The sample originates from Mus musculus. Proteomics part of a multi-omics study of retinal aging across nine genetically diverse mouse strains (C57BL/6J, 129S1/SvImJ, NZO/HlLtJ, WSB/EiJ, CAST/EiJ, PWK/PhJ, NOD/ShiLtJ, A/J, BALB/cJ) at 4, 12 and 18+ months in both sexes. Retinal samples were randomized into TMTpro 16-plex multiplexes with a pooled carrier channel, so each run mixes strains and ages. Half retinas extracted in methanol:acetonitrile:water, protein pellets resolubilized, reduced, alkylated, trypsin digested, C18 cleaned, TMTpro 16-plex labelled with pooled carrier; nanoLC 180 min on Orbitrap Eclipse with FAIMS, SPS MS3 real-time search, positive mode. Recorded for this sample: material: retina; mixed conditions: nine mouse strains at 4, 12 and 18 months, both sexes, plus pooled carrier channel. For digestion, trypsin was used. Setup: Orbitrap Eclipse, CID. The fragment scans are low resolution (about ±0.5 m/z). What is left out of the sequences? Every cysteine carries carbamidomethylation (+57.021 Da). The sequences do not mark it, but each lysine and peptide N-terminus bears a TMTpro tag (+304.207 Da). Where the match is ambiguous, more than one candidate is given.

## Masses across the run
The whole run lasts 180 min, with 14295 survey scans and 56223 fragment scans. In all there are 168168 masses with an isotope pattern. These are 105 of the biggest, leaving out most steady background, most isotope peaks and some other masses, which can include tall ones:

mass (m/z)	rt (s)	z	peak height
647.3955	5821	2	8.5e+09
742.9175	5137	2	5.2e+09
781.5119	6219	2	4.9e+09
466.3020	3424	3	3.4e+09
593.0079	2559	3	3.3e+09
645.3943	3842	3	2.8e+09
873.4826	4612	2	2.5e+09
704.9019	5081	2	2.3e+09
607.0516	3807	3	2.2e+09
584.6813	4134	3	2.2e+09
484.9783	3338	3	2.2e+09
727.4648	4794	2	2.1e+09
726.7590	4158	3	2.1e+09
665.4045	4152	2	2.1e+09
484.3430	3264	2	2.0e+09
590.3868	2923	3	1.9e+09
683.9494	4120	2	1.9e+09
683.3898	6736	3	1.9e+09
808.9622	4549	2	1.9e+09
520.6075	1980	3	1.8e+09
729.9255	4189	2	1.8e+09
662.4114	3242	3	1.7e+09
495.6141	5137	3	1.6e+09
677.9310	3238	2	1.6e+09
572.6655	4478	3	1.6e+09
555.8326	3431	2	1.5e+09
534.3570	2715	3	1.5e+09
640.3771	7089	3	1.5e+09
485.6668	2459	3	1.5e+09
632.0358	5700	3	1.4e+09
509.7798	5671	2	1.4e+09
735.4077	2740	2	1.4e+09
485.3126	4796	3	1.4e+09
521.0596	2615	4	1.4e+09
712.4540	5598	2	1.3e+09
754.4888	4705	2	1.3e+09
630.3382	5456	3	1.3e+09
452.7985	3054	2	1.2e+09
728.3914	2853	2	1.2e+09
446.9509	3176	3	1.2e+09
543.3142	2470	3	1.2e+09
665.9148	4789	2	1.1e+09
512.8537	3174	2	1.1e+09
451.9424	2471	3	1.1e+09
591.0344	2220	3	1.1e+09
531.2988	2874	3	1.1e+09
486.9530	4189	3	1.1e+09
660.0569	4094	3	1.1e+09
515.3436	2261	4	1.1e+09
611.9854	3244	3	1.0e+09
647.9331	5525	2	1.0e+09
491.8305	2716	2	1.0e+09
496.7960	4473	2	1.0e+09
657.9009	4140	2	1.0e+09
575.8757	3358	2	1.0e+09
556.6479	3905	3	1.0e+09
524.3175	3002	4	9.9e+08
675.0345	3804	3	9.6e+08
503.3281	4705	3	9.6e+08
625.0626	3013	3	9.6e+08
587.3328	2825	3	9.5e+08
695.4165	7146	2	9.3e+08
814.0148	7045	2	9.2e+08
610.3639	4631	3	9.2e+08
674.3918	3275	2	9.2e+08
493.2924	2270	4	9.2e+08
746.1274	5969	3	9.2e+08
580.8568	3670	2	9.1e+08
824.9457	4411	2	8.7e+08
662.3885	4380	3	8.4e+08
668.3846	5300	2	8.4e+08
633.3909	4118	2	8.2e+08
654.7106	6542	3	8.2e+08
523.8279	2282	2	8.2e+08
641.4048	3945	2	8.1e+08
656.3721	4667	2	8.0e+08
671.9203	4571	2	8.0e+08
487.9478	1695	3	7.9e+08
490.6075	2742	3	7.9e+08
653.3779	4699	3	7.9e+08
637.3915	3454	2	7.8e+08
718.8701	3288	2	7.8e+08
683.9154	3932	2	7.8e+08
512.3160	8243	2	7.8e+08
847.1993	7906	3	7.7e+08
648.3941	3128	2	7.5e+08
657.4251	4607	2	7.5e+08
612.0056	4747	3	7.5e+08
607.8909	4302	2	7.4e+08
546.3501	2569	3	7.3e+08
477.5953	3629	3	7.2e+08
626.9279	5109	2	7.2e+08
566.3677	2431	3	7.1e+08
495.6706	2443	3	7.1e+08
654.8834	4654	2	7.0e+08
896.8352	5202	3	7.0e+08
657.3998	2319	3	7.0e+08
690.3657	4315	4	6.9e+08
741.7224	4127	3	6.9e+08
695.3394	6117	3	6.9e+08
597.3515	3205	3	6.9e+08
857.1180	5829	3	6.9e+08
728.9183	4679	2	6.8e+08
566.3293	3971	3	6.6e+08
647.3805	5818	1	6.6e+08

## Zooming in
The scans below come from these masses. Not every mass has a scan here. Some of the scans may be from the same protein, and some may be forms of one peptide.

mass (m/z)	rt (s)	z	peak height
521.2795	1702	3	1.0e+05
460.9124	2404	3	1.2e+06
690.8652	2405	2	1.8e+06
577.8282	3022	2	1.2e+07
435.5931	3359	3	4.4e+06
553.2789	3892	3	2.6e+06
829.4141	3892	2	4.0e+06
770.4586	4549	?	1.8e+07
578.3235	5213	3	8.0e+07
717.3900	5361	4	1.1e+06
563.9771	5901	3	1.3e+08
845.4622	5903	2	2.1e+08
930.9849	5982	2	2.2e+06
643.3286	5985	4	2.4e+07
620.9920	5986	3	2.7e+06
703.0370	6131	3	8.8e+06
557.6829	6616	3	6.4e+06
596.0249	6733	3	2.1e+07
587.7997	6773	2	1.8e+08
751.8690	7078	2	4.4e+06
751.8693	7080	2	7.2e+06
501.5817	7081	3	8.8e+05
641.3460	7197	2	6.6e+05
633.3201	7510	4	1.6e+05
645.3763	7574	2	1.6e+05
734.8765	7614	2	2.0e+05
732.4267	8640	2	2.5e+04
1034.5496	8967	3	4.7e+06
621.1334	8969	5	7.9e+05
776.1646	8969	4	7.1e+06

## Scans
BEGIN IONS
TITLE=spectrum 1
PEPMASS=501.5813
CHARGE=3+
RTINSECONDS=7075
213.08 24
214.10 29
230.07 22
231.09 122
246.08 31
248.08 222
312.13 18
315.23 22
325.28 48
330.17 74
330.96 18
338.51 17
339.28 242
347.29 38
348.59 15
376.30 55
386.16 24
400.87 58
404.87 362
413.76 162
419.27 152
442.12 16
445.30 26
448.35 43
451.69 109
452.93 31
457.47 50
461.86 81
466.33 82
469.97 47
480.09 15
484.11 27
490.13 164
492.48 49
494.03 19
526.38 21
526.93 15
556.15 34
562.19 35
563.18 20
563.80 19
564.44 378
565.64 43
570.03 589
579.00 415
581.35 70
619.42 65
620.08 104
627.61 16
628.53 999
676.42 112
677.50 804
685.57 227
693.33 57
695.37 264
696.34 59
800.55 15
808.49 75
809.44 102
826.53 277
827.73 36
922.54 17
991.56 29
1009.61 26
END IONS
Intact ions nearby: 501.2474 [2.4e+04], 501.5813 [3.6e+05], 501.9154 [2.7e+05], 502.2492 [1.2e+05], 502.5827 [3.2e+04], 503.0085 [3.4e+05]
Peak assignments:
230.07  y2-H2O
231.09  y2-NH3
248.08  y2
330.17  y3-NH3
339.28  b4(2+) or y6-H2O(2+)
347.29  y3
376.30  b1
404.87  b5(2+)
461.86  b6(2+)
564.44  b3
565.64  b3 13C
570.03  b8-H2O(2+)
579.00  b8(2+)
581.35  y5
619.42  b9-H2O(2+)
628.53  b9(2+)
676.42  b10-H2O(2+)
677.50  b4
685.57  b10(2+)
695.37  y6
696.34  y6 13C
808.49  b5
809.44  y7-NH3
826.53  y7
922.54  b6
991.56  b7-H2O
1009.61  b7
Peptide call: AMGIMNSFVND
Chance of being right: 99%

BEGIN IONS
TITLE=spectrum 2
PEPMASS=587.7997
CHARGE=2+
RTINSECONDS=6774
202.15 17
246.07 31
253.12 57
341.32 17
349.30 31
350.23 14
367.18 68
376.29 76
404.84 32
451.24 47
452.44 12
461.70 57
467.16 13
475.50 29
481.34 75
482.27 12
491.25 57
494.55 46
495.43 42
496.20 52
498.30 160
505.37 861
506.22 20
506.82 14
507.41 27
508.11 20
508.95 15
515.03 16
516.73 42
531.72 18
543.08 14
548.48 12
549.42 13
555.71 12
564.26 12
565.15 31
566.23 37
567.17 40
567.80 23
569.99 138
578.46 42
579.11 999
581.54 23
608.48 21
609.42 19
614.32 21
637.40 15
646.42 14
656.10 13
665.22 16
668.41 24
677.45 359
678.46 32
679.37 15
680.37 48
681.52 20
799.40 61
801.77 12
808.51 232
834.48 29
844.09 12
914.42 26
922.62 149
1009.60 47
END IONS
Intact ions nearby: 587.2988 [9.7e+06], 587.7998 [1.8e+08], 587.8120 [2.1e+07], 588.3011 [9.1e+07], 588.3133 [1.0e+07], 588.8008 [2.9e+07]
Against scan 1, this peptide measures about 328.14 Da lighter. Recurring here: scan 1's b1, b4, b5, b6 and b7. Moved by the same mass: that scan's y5 to 253.12 (y2 here), y6 to 367.18 (y3 here), y7 to 498.30 (y4 here).
Peak assignments:
253.12  y2
367.18  y3
376.29  b1
498.30  y4
507.41  b2
579.11  precursor-H2O(2+)
668.41  y6
677.45  b4
678.46  b4 13C
799.40  y7
808.51  b5
922.62  b6
1009.60  b7
Peptide call: AMGIMNSF
Chance of being right: 99%

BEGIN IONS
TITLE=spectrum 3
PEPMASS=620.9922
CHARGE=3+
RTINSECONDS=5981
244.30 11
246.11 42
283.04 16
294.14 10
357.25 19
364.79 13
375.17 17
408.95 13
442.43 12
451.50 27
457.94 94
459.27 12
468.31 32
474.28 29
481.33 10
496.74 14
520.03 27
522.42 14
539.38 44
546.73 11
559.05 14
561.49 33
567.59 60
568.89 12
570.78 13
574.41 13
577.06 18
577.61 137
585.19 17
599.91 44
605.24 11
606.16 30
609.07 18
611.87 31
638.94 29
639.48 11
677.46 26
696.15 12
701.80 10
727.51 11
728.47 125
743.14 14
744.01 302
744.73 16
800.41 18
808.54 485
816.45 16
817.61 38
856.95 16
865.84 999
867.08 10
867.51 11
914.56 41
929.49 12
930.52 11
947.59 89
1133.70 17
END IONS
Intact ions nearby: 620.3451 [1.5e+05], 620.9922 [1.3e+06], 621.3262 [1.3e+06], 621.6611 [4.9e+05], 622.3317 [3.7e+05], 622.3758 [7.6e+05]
Peak assignments:
246.11  y2
457.94  b4(2+)
468.31  b1
474.28  y8(2+)
567.59  y9(2+)
638.94  b7(2+)
728.47  b3
744.01  b9(2+)
808.54  b10(2+)
865.84  b11(2+)
914.56  b4
947.59  y8
Peptide call: YPYWPHQPIENL
Chance of being right: 99%

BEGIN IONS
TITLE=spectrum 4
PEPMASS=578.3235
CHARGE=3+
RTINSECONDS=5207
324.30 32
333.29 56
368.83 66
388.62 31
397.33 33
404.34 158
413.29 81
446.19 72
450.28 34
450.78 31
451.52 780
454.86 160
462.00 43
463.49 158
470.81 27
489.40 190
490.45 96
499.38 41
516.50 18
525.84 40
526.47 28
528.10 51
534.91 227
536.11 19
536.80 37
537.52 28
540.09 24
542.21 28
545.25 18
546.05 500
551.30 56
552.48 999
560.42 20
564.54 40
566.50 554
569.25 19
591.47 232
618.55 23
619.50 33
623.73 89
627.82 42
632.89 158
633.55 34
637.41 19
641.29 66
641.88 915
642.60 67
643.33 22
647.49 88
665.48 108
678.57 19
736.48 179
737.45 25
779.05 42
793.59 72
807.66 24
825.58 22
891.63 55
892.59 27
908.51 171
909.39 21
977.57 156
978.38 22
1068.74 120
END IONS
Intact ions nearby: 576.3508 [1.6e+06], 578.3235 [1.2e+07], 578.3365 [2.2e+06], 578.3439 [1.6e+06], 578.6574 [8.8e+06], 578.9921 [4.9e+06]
Peak assignments:
397.33  b5(2+)
413.29  y4(2+)
451.52  y1
454.86  b6(2+)
499.38  y6(2+)
534.91  b7(2+)
552.48  y2
566.50  b2
591.47  b8(2+)
647.49  y3-H2O
665.48  y3
736.48  b4
737.45  b4 13C
793.59  b5
807.66  y4-H2O
825.58  y4
908.51  b6
909.39  b6 13C
1068.74  b7
Peptide call: FNGLGDCLTK
Chance of being right: 99%

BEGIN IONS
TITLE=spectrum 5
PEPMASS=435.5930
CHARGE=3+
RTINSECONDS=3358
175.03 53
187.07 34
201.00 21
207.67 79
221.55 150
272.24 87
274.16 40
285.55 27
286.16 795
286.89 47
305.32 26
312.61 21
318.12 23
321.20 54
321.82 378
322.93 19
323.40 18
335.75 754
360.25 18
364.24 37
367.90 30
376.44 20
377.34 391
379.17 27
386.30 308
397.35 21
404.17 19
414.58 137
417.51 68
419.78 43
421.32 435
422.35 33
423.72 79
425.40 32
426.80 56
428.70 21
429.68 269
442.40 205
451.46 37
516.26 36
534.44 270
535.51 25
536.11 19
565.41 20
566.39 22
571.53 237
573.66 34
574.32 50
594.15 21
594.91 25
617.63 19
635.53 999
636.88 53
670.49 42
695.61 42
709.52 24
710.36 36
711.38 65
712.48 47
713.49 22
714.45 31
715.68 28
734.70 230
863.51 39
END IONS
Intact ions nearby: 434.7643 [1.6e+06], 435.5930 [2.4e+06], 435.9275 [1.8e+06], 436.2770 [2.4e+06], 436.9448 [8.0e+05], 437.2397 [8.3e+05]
Peak assignments:
221.55  b1(2+)
286.16  b2(2+)
335.75  b3(2+)
367.90  y6(2+)
377.34  b4-H2O(2+)
386.30  b4(2+)
421.32  y3
422.35  y3 13C
429.68  precursor-H2O(3+)
442.40  b1
534.44  y4
535.51  y4 13C
571.53  b2
635.53  y5
670.49  b3
734.70  y6
863.51  y7
Peptide call: HEVTIFVR
Chance of being right: 99%

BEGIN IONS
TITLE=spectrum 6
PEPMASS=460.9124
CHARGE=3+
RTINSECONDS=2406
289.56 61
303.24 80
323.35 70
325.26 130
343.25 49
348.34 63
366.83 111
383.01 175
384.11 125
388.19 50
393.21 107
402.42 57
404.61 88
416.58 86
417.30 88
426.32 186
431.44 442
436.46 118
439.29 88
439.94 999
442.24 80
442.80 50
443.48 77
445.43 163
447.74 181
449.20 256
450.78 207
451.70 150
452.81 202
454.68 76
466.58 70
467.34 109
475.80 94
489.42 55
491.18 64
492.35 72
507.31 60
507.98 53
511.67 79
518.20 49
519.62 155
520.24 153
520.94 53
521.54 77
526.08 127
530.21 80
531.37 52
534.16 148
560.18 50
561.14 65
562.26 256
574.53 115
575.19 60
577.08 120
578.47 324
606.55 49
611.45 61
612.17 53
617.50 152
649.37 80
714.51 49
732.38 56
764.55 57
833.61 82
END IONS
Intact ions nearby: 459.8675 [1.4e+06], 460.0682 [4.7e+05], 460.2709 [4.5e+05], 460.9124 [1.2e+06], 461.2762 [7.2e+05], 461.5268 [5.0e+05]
Peak assignments:
303.24  y2
366.83  y6(2+)
383.01  b5(2+)
402.42  y7(2+)
426.32  b6(2+)
431.44  y3
436.46  b1
475.80  b7(2+)
489.42  b2-H2O
507.31  b2
578.47  b3
617.50  y5
649.37  b4
732.38  y6
764.55  b5
833.61  b6-H2O
Peptide call: MAAADSVQQR
Chance of being right: 99%

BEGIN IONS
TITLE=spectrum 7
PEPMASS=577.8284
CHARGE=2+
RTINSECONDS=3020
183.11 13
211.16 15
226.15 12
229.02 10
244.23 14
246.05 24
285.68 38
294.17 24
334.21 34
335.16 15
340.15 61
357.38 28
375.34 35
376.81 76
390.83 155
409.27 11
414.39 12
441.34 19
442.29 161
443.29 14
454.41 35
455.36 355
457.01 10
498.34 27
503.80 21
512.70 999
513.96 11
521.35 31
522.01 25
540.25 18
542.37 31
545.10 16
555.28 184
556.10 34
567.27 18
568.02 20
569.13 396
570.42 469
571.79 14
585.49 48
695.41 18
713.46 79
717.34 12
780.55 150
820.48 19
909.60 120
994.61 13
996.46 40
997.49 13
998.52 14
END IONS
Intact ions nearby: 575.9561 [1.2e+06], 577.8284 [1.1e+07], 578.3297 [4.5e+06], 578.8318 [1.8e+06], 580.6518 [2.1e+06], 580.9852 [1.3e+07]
Relative to scan 3, this peptide measures about 706.31 Da lighter. Moved by the same mass, divided by the ion's charge: that scan's b9(2+) to 390.83 (b4(2+) here), b10(2+) to 455.36 (b5(2+) here), b11(2+) to 512.70 (b6(2+) here).
Peak assignments:
357.38  y3-H2O
375.34  y3
390.83  b4(2+)
442.29  b1
443.29  b1 13C
455.36  b5(2+)
512.70  b6(2+)
542.37  a2
569.13  precursor-H2O(2+)
570.42  b2
585.49  y5
713.46  y6
780.55  b4
909.60  b5
Peptide call: HQPIENL
Chance of being right: 95%

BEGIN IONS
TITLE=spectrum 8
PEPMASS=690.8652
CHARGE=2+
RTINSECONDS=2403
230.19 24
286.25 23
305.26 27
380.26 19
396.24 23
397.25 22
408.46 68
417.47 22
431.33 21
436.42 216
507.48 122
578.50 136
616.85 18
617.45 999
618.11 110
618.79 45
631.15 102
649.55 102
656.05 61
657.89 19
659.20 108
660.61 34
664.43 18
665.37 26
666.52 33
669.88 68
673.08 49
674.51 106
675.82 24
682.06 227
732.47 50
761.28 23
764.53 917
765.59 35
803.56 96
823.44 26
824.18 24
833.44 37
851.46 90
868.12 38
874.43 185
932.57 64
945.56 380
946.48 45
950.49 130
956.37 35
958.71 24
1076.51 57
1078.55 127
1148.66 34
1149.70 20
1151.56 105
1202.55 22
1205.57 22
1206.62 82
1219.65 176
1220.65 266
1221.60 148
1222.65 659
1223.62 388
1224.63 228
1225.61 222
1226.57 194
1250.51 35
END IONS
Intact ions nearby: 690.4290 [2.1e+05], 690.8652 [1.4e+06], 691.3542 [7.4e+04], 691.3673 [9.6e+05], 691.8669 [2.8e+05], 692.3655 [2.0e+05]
Same neutral mass as scan 6, in a different charge state and at about the same time. Shared peaks include that scan's b1, b2, b3, b4, b5, y3, y5 and y6.
Peak assignments:
286.25  y2-NH3
408.46  a1
431.33  y3
436.42  b1
507.48  b2
578.50  b3
617.45  y5
649.55  b4
682.06  precursor-H2O(2+)
732.47  y6
764.53  b5
765.59  b5 13C
803.56  y7
851.46  b6
874.43  y8
932.57  b7-H2O
945.56  y9
946.48  y9 13C
950.49  b7
1078.55  b8
1206.62  b9
Peptide call: MAAADSVQQR
Chance of being right: 99%

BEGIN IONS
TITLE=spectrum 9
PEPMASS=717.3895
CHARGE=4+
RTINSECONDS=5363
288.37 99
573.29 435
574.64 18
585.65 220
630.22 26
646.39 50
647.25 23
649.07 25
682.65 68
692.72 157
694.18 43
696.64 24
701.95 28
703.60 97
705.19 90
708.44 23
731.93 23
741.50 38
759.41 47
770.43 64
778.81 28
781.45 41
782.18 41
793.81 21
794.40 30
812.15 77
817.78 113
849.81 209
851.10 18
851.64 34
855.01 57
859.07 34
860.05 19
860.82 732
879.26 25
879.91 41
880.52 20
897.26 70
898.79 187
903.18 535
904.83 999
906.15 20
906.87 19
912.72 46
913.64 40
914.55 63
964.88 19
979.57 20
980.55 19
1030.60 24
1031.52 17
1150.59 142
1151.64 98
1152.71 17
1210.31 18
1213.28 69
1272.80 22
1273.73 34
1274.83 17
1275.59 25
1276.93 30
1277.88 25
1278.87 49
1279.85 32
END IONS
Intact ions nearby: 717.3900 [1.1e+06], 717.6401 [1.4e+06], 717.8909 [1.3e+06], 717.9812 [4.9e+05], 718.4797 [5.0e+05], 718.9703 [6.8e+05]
Peak assignments:
288.37  y2
573.29  b9(3+)
585.65  b7(2+)
646.39  y6
647.25  y6 13C
703.60  b13(3+)
759.41  y7
817.78  b17(3+)
849.81  y13(2+)
859.07  b9(2+)
860.82  b18(3+)
979.57  y9
1150.59  y11
Peptide call: EAFRVFDKDGNGYISAAELR
Chance of being right: 99%

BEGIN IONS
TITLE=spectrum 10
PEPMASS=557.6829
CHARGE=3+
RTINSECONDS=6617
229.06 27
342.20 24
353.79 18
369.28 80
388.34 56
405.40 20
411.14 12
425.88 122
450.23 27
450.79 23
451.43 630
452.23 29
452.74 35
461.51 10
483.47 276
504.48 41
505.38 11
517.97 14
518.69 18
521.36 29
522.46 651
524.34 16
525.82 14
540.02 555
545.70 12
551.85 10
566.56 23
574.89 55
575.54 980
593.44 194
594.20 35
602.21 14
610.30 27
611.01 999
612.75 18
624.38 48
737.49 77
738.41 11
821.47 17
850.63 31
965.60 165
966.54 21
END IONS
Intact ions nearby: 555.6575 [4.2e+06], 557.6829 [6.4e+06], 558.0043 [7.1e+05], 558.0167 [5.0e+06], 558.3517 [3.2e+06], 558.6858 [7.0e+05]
Peak assignments:
369.28  b4(2+)
425.88  b5(2+)
451.43  y1
483.47  b6(2+)
504.48  y2-H2O
505.38  y2-H2O 13C
522.46  y2
540.02  b7(2+)
566.56  b8-H2O(2+)
575.54  b8(2+)
593.44  y3
611.01  b9(2+)
624.38  b3
737.49  b4
738.41  b4 13C
850.63  b5
965.60  b6
966.54  b6 13C
Peptide call: GVYILDLAAK
Chance of being right: 99%

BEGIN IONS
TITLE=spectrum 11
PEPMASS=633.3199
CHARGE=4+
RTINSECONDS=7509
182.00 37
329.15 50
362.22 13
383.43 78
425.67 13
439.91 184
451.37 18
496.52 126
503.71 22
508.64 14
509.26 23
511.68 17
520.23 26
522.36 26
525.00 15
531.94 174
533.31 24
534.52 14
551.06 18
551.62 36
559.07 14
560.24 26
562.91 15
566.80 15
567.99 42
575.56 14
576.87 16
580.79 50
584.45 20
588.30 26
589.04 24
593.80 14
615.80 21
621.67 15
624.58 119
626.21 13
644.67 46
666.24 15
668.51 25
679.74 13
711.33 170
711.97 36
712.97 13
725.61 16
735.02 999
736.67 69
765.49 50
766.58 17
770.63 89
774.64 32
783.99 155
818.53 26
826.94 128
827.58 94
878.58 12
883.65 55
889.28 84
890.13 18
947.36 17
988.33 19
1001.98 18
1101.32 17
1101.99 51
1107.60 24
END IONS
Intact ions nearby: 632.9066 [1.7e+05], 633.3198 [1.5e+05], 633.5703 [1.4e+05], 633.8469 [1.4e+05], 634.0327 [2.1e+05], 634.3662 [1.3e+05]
Peak assignments:
182.00  y1
329.15  y2
439.91  b5(2+)
496.52  b6(2+)
509.26  b2
531.94  b7(2+)
615.80  b9-H2O(2+)
624.58  b9(2+)
735.02  y12(2+)
765.49  b4
766.58  b4 13C
770.63  y13(2+)
826.94  y14(2+)
883.65  y15(2+)
889.28  b13(2+)
Peptide call: GFQQILAGEYDHLPEQAFY
Chance of being right: 99%

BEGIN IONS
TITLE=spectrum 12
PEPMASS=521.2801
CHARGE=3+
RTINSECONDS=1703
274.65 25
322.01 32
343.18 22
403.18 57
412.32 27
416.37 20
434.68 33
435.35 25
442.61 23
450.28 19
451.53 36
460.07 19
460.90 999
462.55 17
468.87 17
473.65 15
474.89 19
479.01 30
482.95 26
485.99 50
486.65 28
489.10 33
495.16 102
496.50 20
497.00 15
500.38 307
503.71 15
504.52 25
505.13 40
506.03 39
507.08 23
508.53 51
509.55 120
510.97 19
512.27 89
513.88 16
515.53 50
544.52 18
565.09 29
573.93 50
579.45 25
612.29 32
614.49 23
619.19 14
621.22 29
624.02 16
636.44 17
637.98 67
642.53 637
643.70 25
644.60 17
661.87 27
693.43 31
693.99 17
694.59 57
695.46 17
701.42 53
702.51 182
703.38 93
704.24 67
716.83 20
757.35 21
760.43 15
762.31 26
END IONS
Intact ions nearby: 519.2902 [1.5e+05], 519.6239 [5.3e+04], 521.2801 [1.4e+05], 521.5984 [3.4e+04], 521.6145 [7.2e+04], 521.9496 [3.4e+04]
Peak assignments:
460.90  b5(2+)
500.38  b6-H2O(2+)
509.55  b6(2+)
642.53  y5
643.70  y5 13C
757.35  y6
Peptide call: SRQEDPEQLR
Chance of being right: 98%

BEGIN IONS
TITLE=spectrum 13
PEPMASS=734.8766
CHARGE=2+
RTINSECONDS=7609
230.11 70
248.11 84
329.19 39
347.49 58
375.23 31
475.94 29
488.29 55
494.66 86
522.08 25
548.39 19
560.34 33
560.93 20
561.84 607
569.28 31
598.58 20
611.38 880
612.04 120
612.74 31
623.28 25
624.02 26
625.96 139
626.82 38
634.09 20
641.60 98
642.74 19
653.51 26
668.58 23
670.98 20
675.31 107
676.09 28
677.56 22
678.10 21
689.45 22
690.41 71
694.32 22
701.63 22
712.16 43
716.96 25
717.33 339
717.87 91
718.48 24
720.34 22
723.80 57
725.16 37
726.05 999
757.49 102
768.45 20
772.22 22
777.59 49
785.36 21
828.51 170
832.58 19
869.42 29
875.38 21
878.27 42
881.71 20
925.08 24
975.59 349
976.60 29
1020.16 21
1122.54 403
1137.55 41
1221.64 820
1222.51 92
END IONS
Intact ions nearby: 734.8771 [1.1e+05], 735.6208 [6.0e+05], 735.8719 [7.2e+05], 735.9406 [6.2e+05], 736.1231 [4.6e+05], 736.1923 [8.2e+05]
Peak assignments:
230.11  y2-H2O
248.11  y2
329.19  y3-H2O
494.66  y4
623.28  y5-H2O
641.60  y5
642.74  y5 13C
694.32  y6-H2O
726.05  precursor-H2O(2+)
757.49  b4
828.51  b5
875.38  y7
975.59  b6
976.60  b6 13C
1122.54  b7
1221.64  b8
1222.51  b8 13C
Peptide call: MSAYAFFVQT
Chance of being right: 99%

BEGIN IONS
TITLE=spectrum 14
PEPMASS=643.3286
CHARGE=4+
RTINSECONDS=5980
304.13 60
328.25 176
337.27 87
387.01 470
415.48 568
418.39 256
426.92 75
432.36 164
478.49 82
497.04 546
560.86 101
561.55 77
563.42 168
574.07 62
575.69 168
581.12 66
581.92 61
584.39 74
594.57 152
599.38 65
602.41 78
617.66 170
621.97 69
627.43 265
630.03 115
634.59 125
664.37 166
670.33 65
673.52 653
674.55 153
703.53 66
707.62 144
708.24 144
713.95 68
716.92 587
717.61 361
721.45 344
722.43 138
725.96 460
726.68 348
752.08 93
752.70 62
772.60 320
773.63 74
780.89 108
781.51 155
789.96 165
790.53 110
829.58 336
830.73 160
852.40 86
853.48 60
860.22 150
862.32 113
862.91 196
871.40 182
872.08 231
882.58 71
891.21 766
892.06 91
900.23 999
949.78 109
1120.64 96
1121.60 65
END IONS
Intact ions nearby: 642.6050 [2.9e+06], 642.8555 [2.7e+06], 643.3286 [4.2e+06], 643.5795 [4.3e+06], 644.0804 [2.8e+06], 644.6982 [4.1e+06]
Peak assignments:
304.13  y2
387.01  b5(2+)
415.48  b6(2+)
418.39  b1
426.92  y7(2+)
432.36  y3
497.04  b7(2+)
563.42  y4
584.39  b3-H2O
602.41  b3
664.37  y5
673.52  b4
674.55  b4 13C
703.53  y6-H2O
707.62  b11-H2O(2+)
721.45  y6
722.43  y6 13C
725.96  y13(2+)
752.08  b12(2+)
772.60  b5
773.63  b5 13C
789.96  y14(2+)
829.58  b6
830.73  b6 13C
852.40  y7
853.48  y7 13C
860.22  b14(2+)
871.40  y15(2+)
900.23  y16(2+)
949.78  y17(2+)
1120.64  b8
Peptide call: IPSAVGYQPTLATDMGTMQER
Chance of being right: 99%

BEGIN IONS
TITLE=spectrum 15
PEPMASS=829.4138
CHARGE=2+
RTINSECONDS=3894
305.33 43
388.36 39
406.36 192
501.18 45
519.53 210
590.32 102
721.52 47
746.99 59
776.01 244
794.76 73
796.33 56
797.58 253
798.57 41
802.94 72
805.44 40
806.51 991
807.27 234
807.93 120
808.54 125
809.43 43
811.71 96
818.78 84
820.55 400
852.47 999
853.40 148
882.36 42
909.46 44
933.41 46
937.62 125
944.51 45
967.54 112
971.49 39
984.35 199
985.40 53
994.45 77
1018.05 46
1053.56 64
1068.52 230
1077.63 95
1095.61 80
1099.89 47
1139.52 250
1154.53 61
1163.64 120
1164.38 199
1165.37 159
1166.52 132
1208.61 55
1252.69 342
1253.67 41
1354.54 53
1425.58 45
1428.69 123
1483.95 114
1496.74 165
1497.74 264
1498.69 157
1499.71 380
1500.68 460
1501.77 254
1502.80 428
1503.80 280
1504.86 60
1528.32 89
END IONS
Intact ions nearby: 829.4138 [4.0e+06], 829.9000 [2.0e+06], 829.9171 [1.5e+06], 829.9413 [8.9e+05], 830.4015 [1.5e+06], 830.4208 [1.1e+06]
Peak assignments:
406.36  b1
519.53  b2
721.52  y6
806.51  b5
820.55  precursor-H2O(2+)
852.47  y7
853.40  y7 13C
937.62  b6
967.54  y8
1068.52  y9
1077.63  b8-H2O
1095.61  b8
1139.52  y10
1208.61  b9-H2O
1252.69  y11
1253.67  y11 13C
Peptide call: TLATDMGTMQER
Chance of being right: 99%

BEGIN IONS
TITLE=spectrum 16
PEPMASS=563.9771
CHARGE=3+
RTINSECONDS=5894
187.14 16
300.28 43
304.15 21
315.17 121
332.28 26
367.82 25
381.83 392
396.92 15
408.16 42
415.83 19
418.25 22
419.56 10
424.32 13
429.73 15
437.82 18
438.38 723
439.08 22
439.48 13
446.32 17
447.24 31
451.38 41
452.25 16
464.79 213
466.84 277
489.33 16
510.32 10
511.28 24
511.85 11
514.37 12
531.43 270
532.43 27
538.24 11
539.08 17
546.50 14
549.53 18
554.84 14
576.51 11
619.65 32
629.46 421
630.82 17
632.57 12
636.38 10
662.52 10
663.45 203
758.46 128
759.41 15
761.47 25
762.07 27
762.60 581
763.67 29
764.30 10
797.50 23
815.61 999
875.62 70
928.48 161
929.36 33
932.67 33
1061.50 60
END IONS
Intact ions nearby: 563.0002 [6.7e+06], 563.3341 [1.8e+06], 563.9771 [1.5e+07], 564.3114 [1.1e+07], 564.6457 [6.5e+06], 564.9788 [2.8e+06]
Peak assignments:
304.15  y2
315.17  y5(2+)
381.83  b4(2+)
408.16  y7(2+)
418.25  b1
438.38  b5(2+)
464.79  y8(2+)
466.84  b6(2+)
531.43  b7(2+) or b2-H2O
629.46  y5
663.45  b3
758.46  y6 or b11(2+)
762.60  b4
763.67  b4 13C
797.50  y7-H2O
815.61  y7
875.62  b5
928.48  y8
929.36  y8 13C
932.67  b6
1061.50  b7
Peptide call: IMNVIGEPIDER
Chance of being right: 99%

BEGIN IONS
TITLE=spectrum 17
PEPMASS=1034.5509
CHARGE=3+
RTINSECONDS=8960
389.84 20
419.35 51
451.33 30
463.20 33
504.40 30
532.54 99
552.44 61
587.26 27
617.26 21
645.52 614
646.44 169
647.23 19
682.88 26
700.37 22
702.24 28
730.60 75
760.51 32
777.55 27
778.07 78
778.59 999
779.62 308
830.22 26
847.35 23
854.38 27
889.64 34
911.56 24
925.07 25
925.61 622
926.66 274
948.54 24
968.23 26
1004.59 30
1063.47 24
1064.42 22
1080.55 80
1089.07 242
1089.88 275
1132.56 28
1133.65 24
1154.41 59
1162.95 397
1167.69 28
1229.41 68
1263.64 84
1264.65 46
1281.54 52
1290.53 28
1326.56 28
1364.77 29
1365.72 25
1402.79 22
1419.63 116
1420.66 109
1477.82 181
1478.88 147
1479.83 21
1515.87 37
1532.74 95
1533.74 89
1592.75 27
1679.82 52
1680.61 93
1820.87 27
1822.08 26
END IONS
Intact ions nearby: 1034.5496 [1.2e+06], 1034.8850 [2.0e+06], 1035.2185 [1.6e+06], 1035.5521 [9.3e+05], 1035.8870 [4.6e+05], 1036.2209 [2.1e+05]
Peak assignments:
389.84  y4(2+)
419.35  b1
451.33  y1
504.40  a2
532.54  b2
552.44  y2
645.52  b3
646.44  b3 13C
730.60  b10-H2O(2+)
760.51  y4-H2O
778.59  y4
779.62  y4 13C
889.64  b5
925.61  y5
926.66  y5 13C
968.23  b14(2+)
1004.59  b6
1089.07  b16(2+)
1132.56  b7
1133.65  b7 13C
1162.95  b17(2+)
1167.69  y7
1229.41  y18(2+)
1263.64  b8
1364.77  b9
1365.72  b9 13C
1477.82  b10
1478.88  b10 13C
1592.75  b11
1820.87  b13
Peptide call: NIIPFDQMTIDDLNEIFPETK
Chance of being right: 99%

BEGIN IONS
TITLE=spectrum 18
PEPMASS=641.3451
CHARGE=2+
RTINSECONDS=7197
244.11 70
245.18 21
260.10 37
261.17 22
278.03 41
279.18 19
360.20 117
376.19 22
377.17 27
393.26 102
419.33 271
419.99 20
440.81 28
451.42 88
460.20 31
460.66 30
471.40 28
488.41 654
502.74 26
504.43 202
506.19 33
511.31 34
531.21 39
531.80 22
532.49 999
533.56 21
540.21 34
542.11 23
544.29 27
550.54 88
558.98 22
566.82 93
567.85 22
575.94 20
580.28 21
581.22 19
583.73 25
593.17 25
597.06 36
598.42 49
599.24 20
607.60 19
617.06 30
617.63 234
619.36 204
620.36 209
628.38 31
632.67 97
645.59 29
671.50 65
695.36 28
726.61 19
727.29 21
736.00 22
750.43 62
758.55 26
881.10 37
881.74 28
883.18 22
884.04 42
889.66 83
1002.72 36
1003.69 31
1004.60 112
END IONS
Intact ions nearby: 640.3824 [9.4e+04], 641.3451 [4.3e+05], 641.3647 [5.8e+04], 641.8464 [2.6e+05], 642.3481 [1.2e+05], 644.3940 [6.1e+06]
Compared with scan 17, the neutral mass is about 1819.96 Da lighter. Recurring here: scan 17's b1, b2, b3, b5 and b6.
Peak assignments:
376.19  y3-NH3
393.26  y3
419.33  b1
504.43  a2
532.49  b2
533.56  b2 13C
540.21  y4
617.63  a3
619.36  y5-H2O
620.36  y5-NH3
628.38  b3-NH3
632.67  precursor-H2O(2+)
645.59  b3
750.43  y6
889.66  b5
1004.60  b6
Peptide call: NIIPFDQM
Chance of being right: 99%

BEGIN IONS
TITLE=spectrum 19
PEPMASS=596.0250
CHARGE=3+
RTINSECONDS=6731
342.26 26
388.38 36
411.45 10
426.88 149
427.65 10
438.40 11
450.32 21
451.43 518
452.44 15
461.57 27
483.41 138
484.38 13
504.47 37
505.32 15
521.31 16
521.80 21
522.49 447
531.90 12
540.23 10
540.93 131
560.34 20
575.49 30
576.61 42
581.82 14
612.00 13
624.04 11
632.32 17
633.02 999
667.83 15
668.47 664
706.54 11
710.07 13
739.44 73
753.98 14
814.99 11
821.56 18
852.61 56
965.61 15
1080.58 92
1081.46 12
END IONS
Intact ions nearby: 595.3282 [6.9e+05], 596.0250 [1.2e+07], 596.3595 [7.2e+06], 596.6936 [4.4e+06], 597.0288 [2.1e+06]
Against scan 10, this peptide measures about 115.03 Da heavier. Recurring here: scan 10's y1 and y2. Moved by the same mass, divided by the ion's charge: scan 10's b3 to 739.44 (b4 here), b4 to 852.61 (b5 here), b4(2+) to 426.88 (b5(2+) here), b5 to 965.61 (b6 here), b5(2+) to 483.41 (b6(2+) here).
Peak assignments:
426.88  b5(2+)
451.43  y1
452.44  y1 13C
483.41  b6(2+)
504.47  y2-H2O
505.32  y2-H2O 13C
522.49  y2
540.93  b7(2+)
575.49  y3-H2O
633.02  b9(2+)
668.47  b10(2+)
739.44  b4
821.56  y5
852.61  b5
965.61  b6
1080.58  b7
1081.46  b7 13C
Peptide call: DGVYILDLAAK
Chance of being right: 99%

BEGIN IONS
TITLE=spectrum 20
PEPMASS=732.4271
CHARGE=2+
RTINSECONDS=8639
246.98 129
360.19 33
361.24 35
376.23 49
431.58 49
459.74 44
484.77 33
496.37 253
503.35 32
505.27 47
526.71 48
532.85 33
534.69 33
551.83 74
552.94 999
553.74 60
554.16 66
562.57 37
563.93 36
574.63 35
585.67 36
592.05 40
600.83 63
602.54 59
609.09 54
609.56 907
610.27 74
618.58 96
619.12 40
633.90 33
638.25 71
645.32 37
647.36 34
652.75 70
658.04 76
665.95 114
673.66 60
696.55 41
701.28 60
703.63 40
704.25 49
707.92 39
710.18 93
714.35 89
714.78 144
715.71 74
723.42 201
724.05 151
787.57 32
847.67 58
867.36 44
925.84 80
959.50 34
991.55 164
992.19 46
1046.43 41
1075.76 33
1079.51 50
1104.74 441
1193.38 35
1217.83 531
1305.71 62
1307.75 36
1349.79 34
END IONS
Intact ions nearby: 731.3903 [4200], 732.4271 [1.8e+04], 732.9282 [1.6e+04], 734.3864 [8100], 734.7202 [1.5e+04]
Peak assignments:
246.98  y2
360.19  y3
505.27  b2
602.54  y5
618.58  b3
703.63  a4
723.42  precursor-H2O(2+)
959.50  y8
991.55  b6
1104.74  b7
1217.83  b8
Peptide call: TVLIMELINN
Chance of being right: 99%

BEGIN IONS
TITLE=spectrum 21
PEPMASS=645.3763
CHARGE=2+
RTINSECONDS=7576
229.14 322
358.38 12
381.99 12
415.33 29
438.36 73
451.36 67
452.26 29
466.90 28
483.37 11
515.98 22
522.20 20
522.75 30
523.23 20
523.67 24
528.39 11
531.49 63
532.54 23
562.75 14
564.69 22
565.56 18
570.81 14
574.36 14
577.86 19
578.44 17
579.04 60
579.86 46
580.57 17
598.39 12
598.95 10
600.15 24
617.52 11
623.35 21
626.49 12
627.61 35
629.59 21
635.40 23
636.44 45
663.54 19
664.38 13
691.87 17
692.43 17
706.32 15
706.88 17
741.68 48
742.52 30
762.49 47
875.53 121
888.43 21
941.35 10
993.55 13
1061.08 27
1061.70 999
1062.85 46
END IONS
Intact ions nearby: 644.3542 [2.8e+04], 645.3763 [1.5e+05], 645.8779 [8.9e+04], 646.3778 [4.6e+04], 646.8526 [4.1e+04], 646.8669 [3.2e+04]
Relative to scan 16, the neutral mass is about 400.17 Da lighter. Shared peaks include that scan's b4, b5 and b7. Shifted by that mass: scan 16's y5 to 229.14 (y2 here), y7 to 415.33 (y4 here).
Peak assignments:
229.14  y2
415.33  y4
531.49  b2-H2O
532.54  b2-H2O 13C
627.61  y6
635.40  a3
636.44  precursor-H2O(2+)
741.68  y7
742.52  y7 13C
762.49  b4
875.53  b5
1061.70  b7
1062.85  b7 13C
Peptide call: IMNVIGEPI
Chance of being right: 99%

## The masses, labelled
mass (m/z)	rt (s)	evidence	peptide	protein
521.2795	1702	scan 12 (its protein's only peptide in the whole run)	SRQEDPEQLR	Taf4 (rests on one peptide)
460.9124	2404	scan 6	MAAADSVQQR	Srrm1
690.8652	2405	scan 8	MAAADSVQQR	Srrm1
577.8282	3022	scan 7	HQPIENL	Atp5pd
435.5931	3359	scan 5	HEVTIFVR	Acly
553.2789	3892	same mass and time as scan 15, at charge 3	TLATDMGTMQER	Atp5f1b
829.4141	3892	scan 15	TLATDMGTMQER	Atp5f1b
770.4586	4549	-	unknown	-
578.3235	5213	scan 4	FNGLGDCLTK	Slc25a4
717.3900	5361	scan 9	EAFRVFDKDGNGYISAAELR	Calm1
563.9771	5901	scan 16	IMNVIGEPIDER	Atp5f1b
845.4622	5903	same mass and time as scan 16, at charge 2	IMNVIGEPIDER	Atp5f1b
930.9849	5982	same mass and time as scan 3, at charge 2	YPYWPHQPIENL	Atp5pd
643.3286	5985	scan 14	IPSAVGYQPTLATDMGTMQER	Atp5f1b
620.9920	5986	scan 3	YPYWPHQPIENL	Atp5pd
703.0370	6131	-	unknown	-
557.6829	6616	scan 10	GVYILDLAAK	Acly
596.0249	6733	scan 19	DGVYILDLAAK	Acly
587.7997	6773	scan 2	AMGIMNSF	H2bc3 (or a close relative)
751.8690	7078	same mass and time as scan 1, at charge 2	AMGIMNSFVND	H2bc3 (or a close relative)
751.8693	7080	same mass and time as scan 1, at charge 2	AMGIMNSFVND	H2bc3 (or a close relative)
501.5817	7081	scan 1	AMGIMNSFVND	H2bc3 (or a close relative)
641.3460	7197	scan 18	NIIPFDQM	Atp5pd
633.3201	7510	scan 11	GFQQILAGEYDHLPEQAFY	Atp5f1b
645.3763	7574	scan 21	IMNVIGEPI	Atp5f1b
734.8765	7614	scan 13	MSAYAFFVQT	Hmgb3
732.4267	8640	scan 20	TVLIMELINN	Atp5f1b
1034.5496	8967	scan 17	NIIPFDQMTIDDLNEIFPETK	Atp5pd
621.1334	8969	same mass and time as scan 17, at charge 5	NIIPFDQMTIDDLNEIFPETK	Atp5pd
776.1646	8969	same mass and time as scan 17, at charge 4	NIIPFDQMTIDDLNEIFPETK	Atp5pd

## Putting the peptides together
- Scans 1 and 2: 2 peptides of Histone H2B type 1-B (H2bc3, Q64475). These scans cover residues 59-69 of its 126 residues. Each could also come from a close relative.
- Scans 3, 7, 17 and 18: 4 peptides of ATP synthase peripheral stalk subunit d, mitochondrial (Atp5pd, Q9DCX2). These scans cover residues 124-144 and 150-161 of its 161 residues.
- Scans 5, 10 and 19: 3 peptides of ATP-citrate synthase (Acly, Q91V92). These scans cover residues 210-220 and 371-378 of its 1091 residues.
- Scans 11, 14, 15, 16, 20 and 21: 6 peptides of ATP synthase F(1) complex catalytic subunit beta, mitochondrial (Atp5f1b, P56480). These scans cover residues 144-155, 213-222, 325-345 and 490-508 of its 529 residues.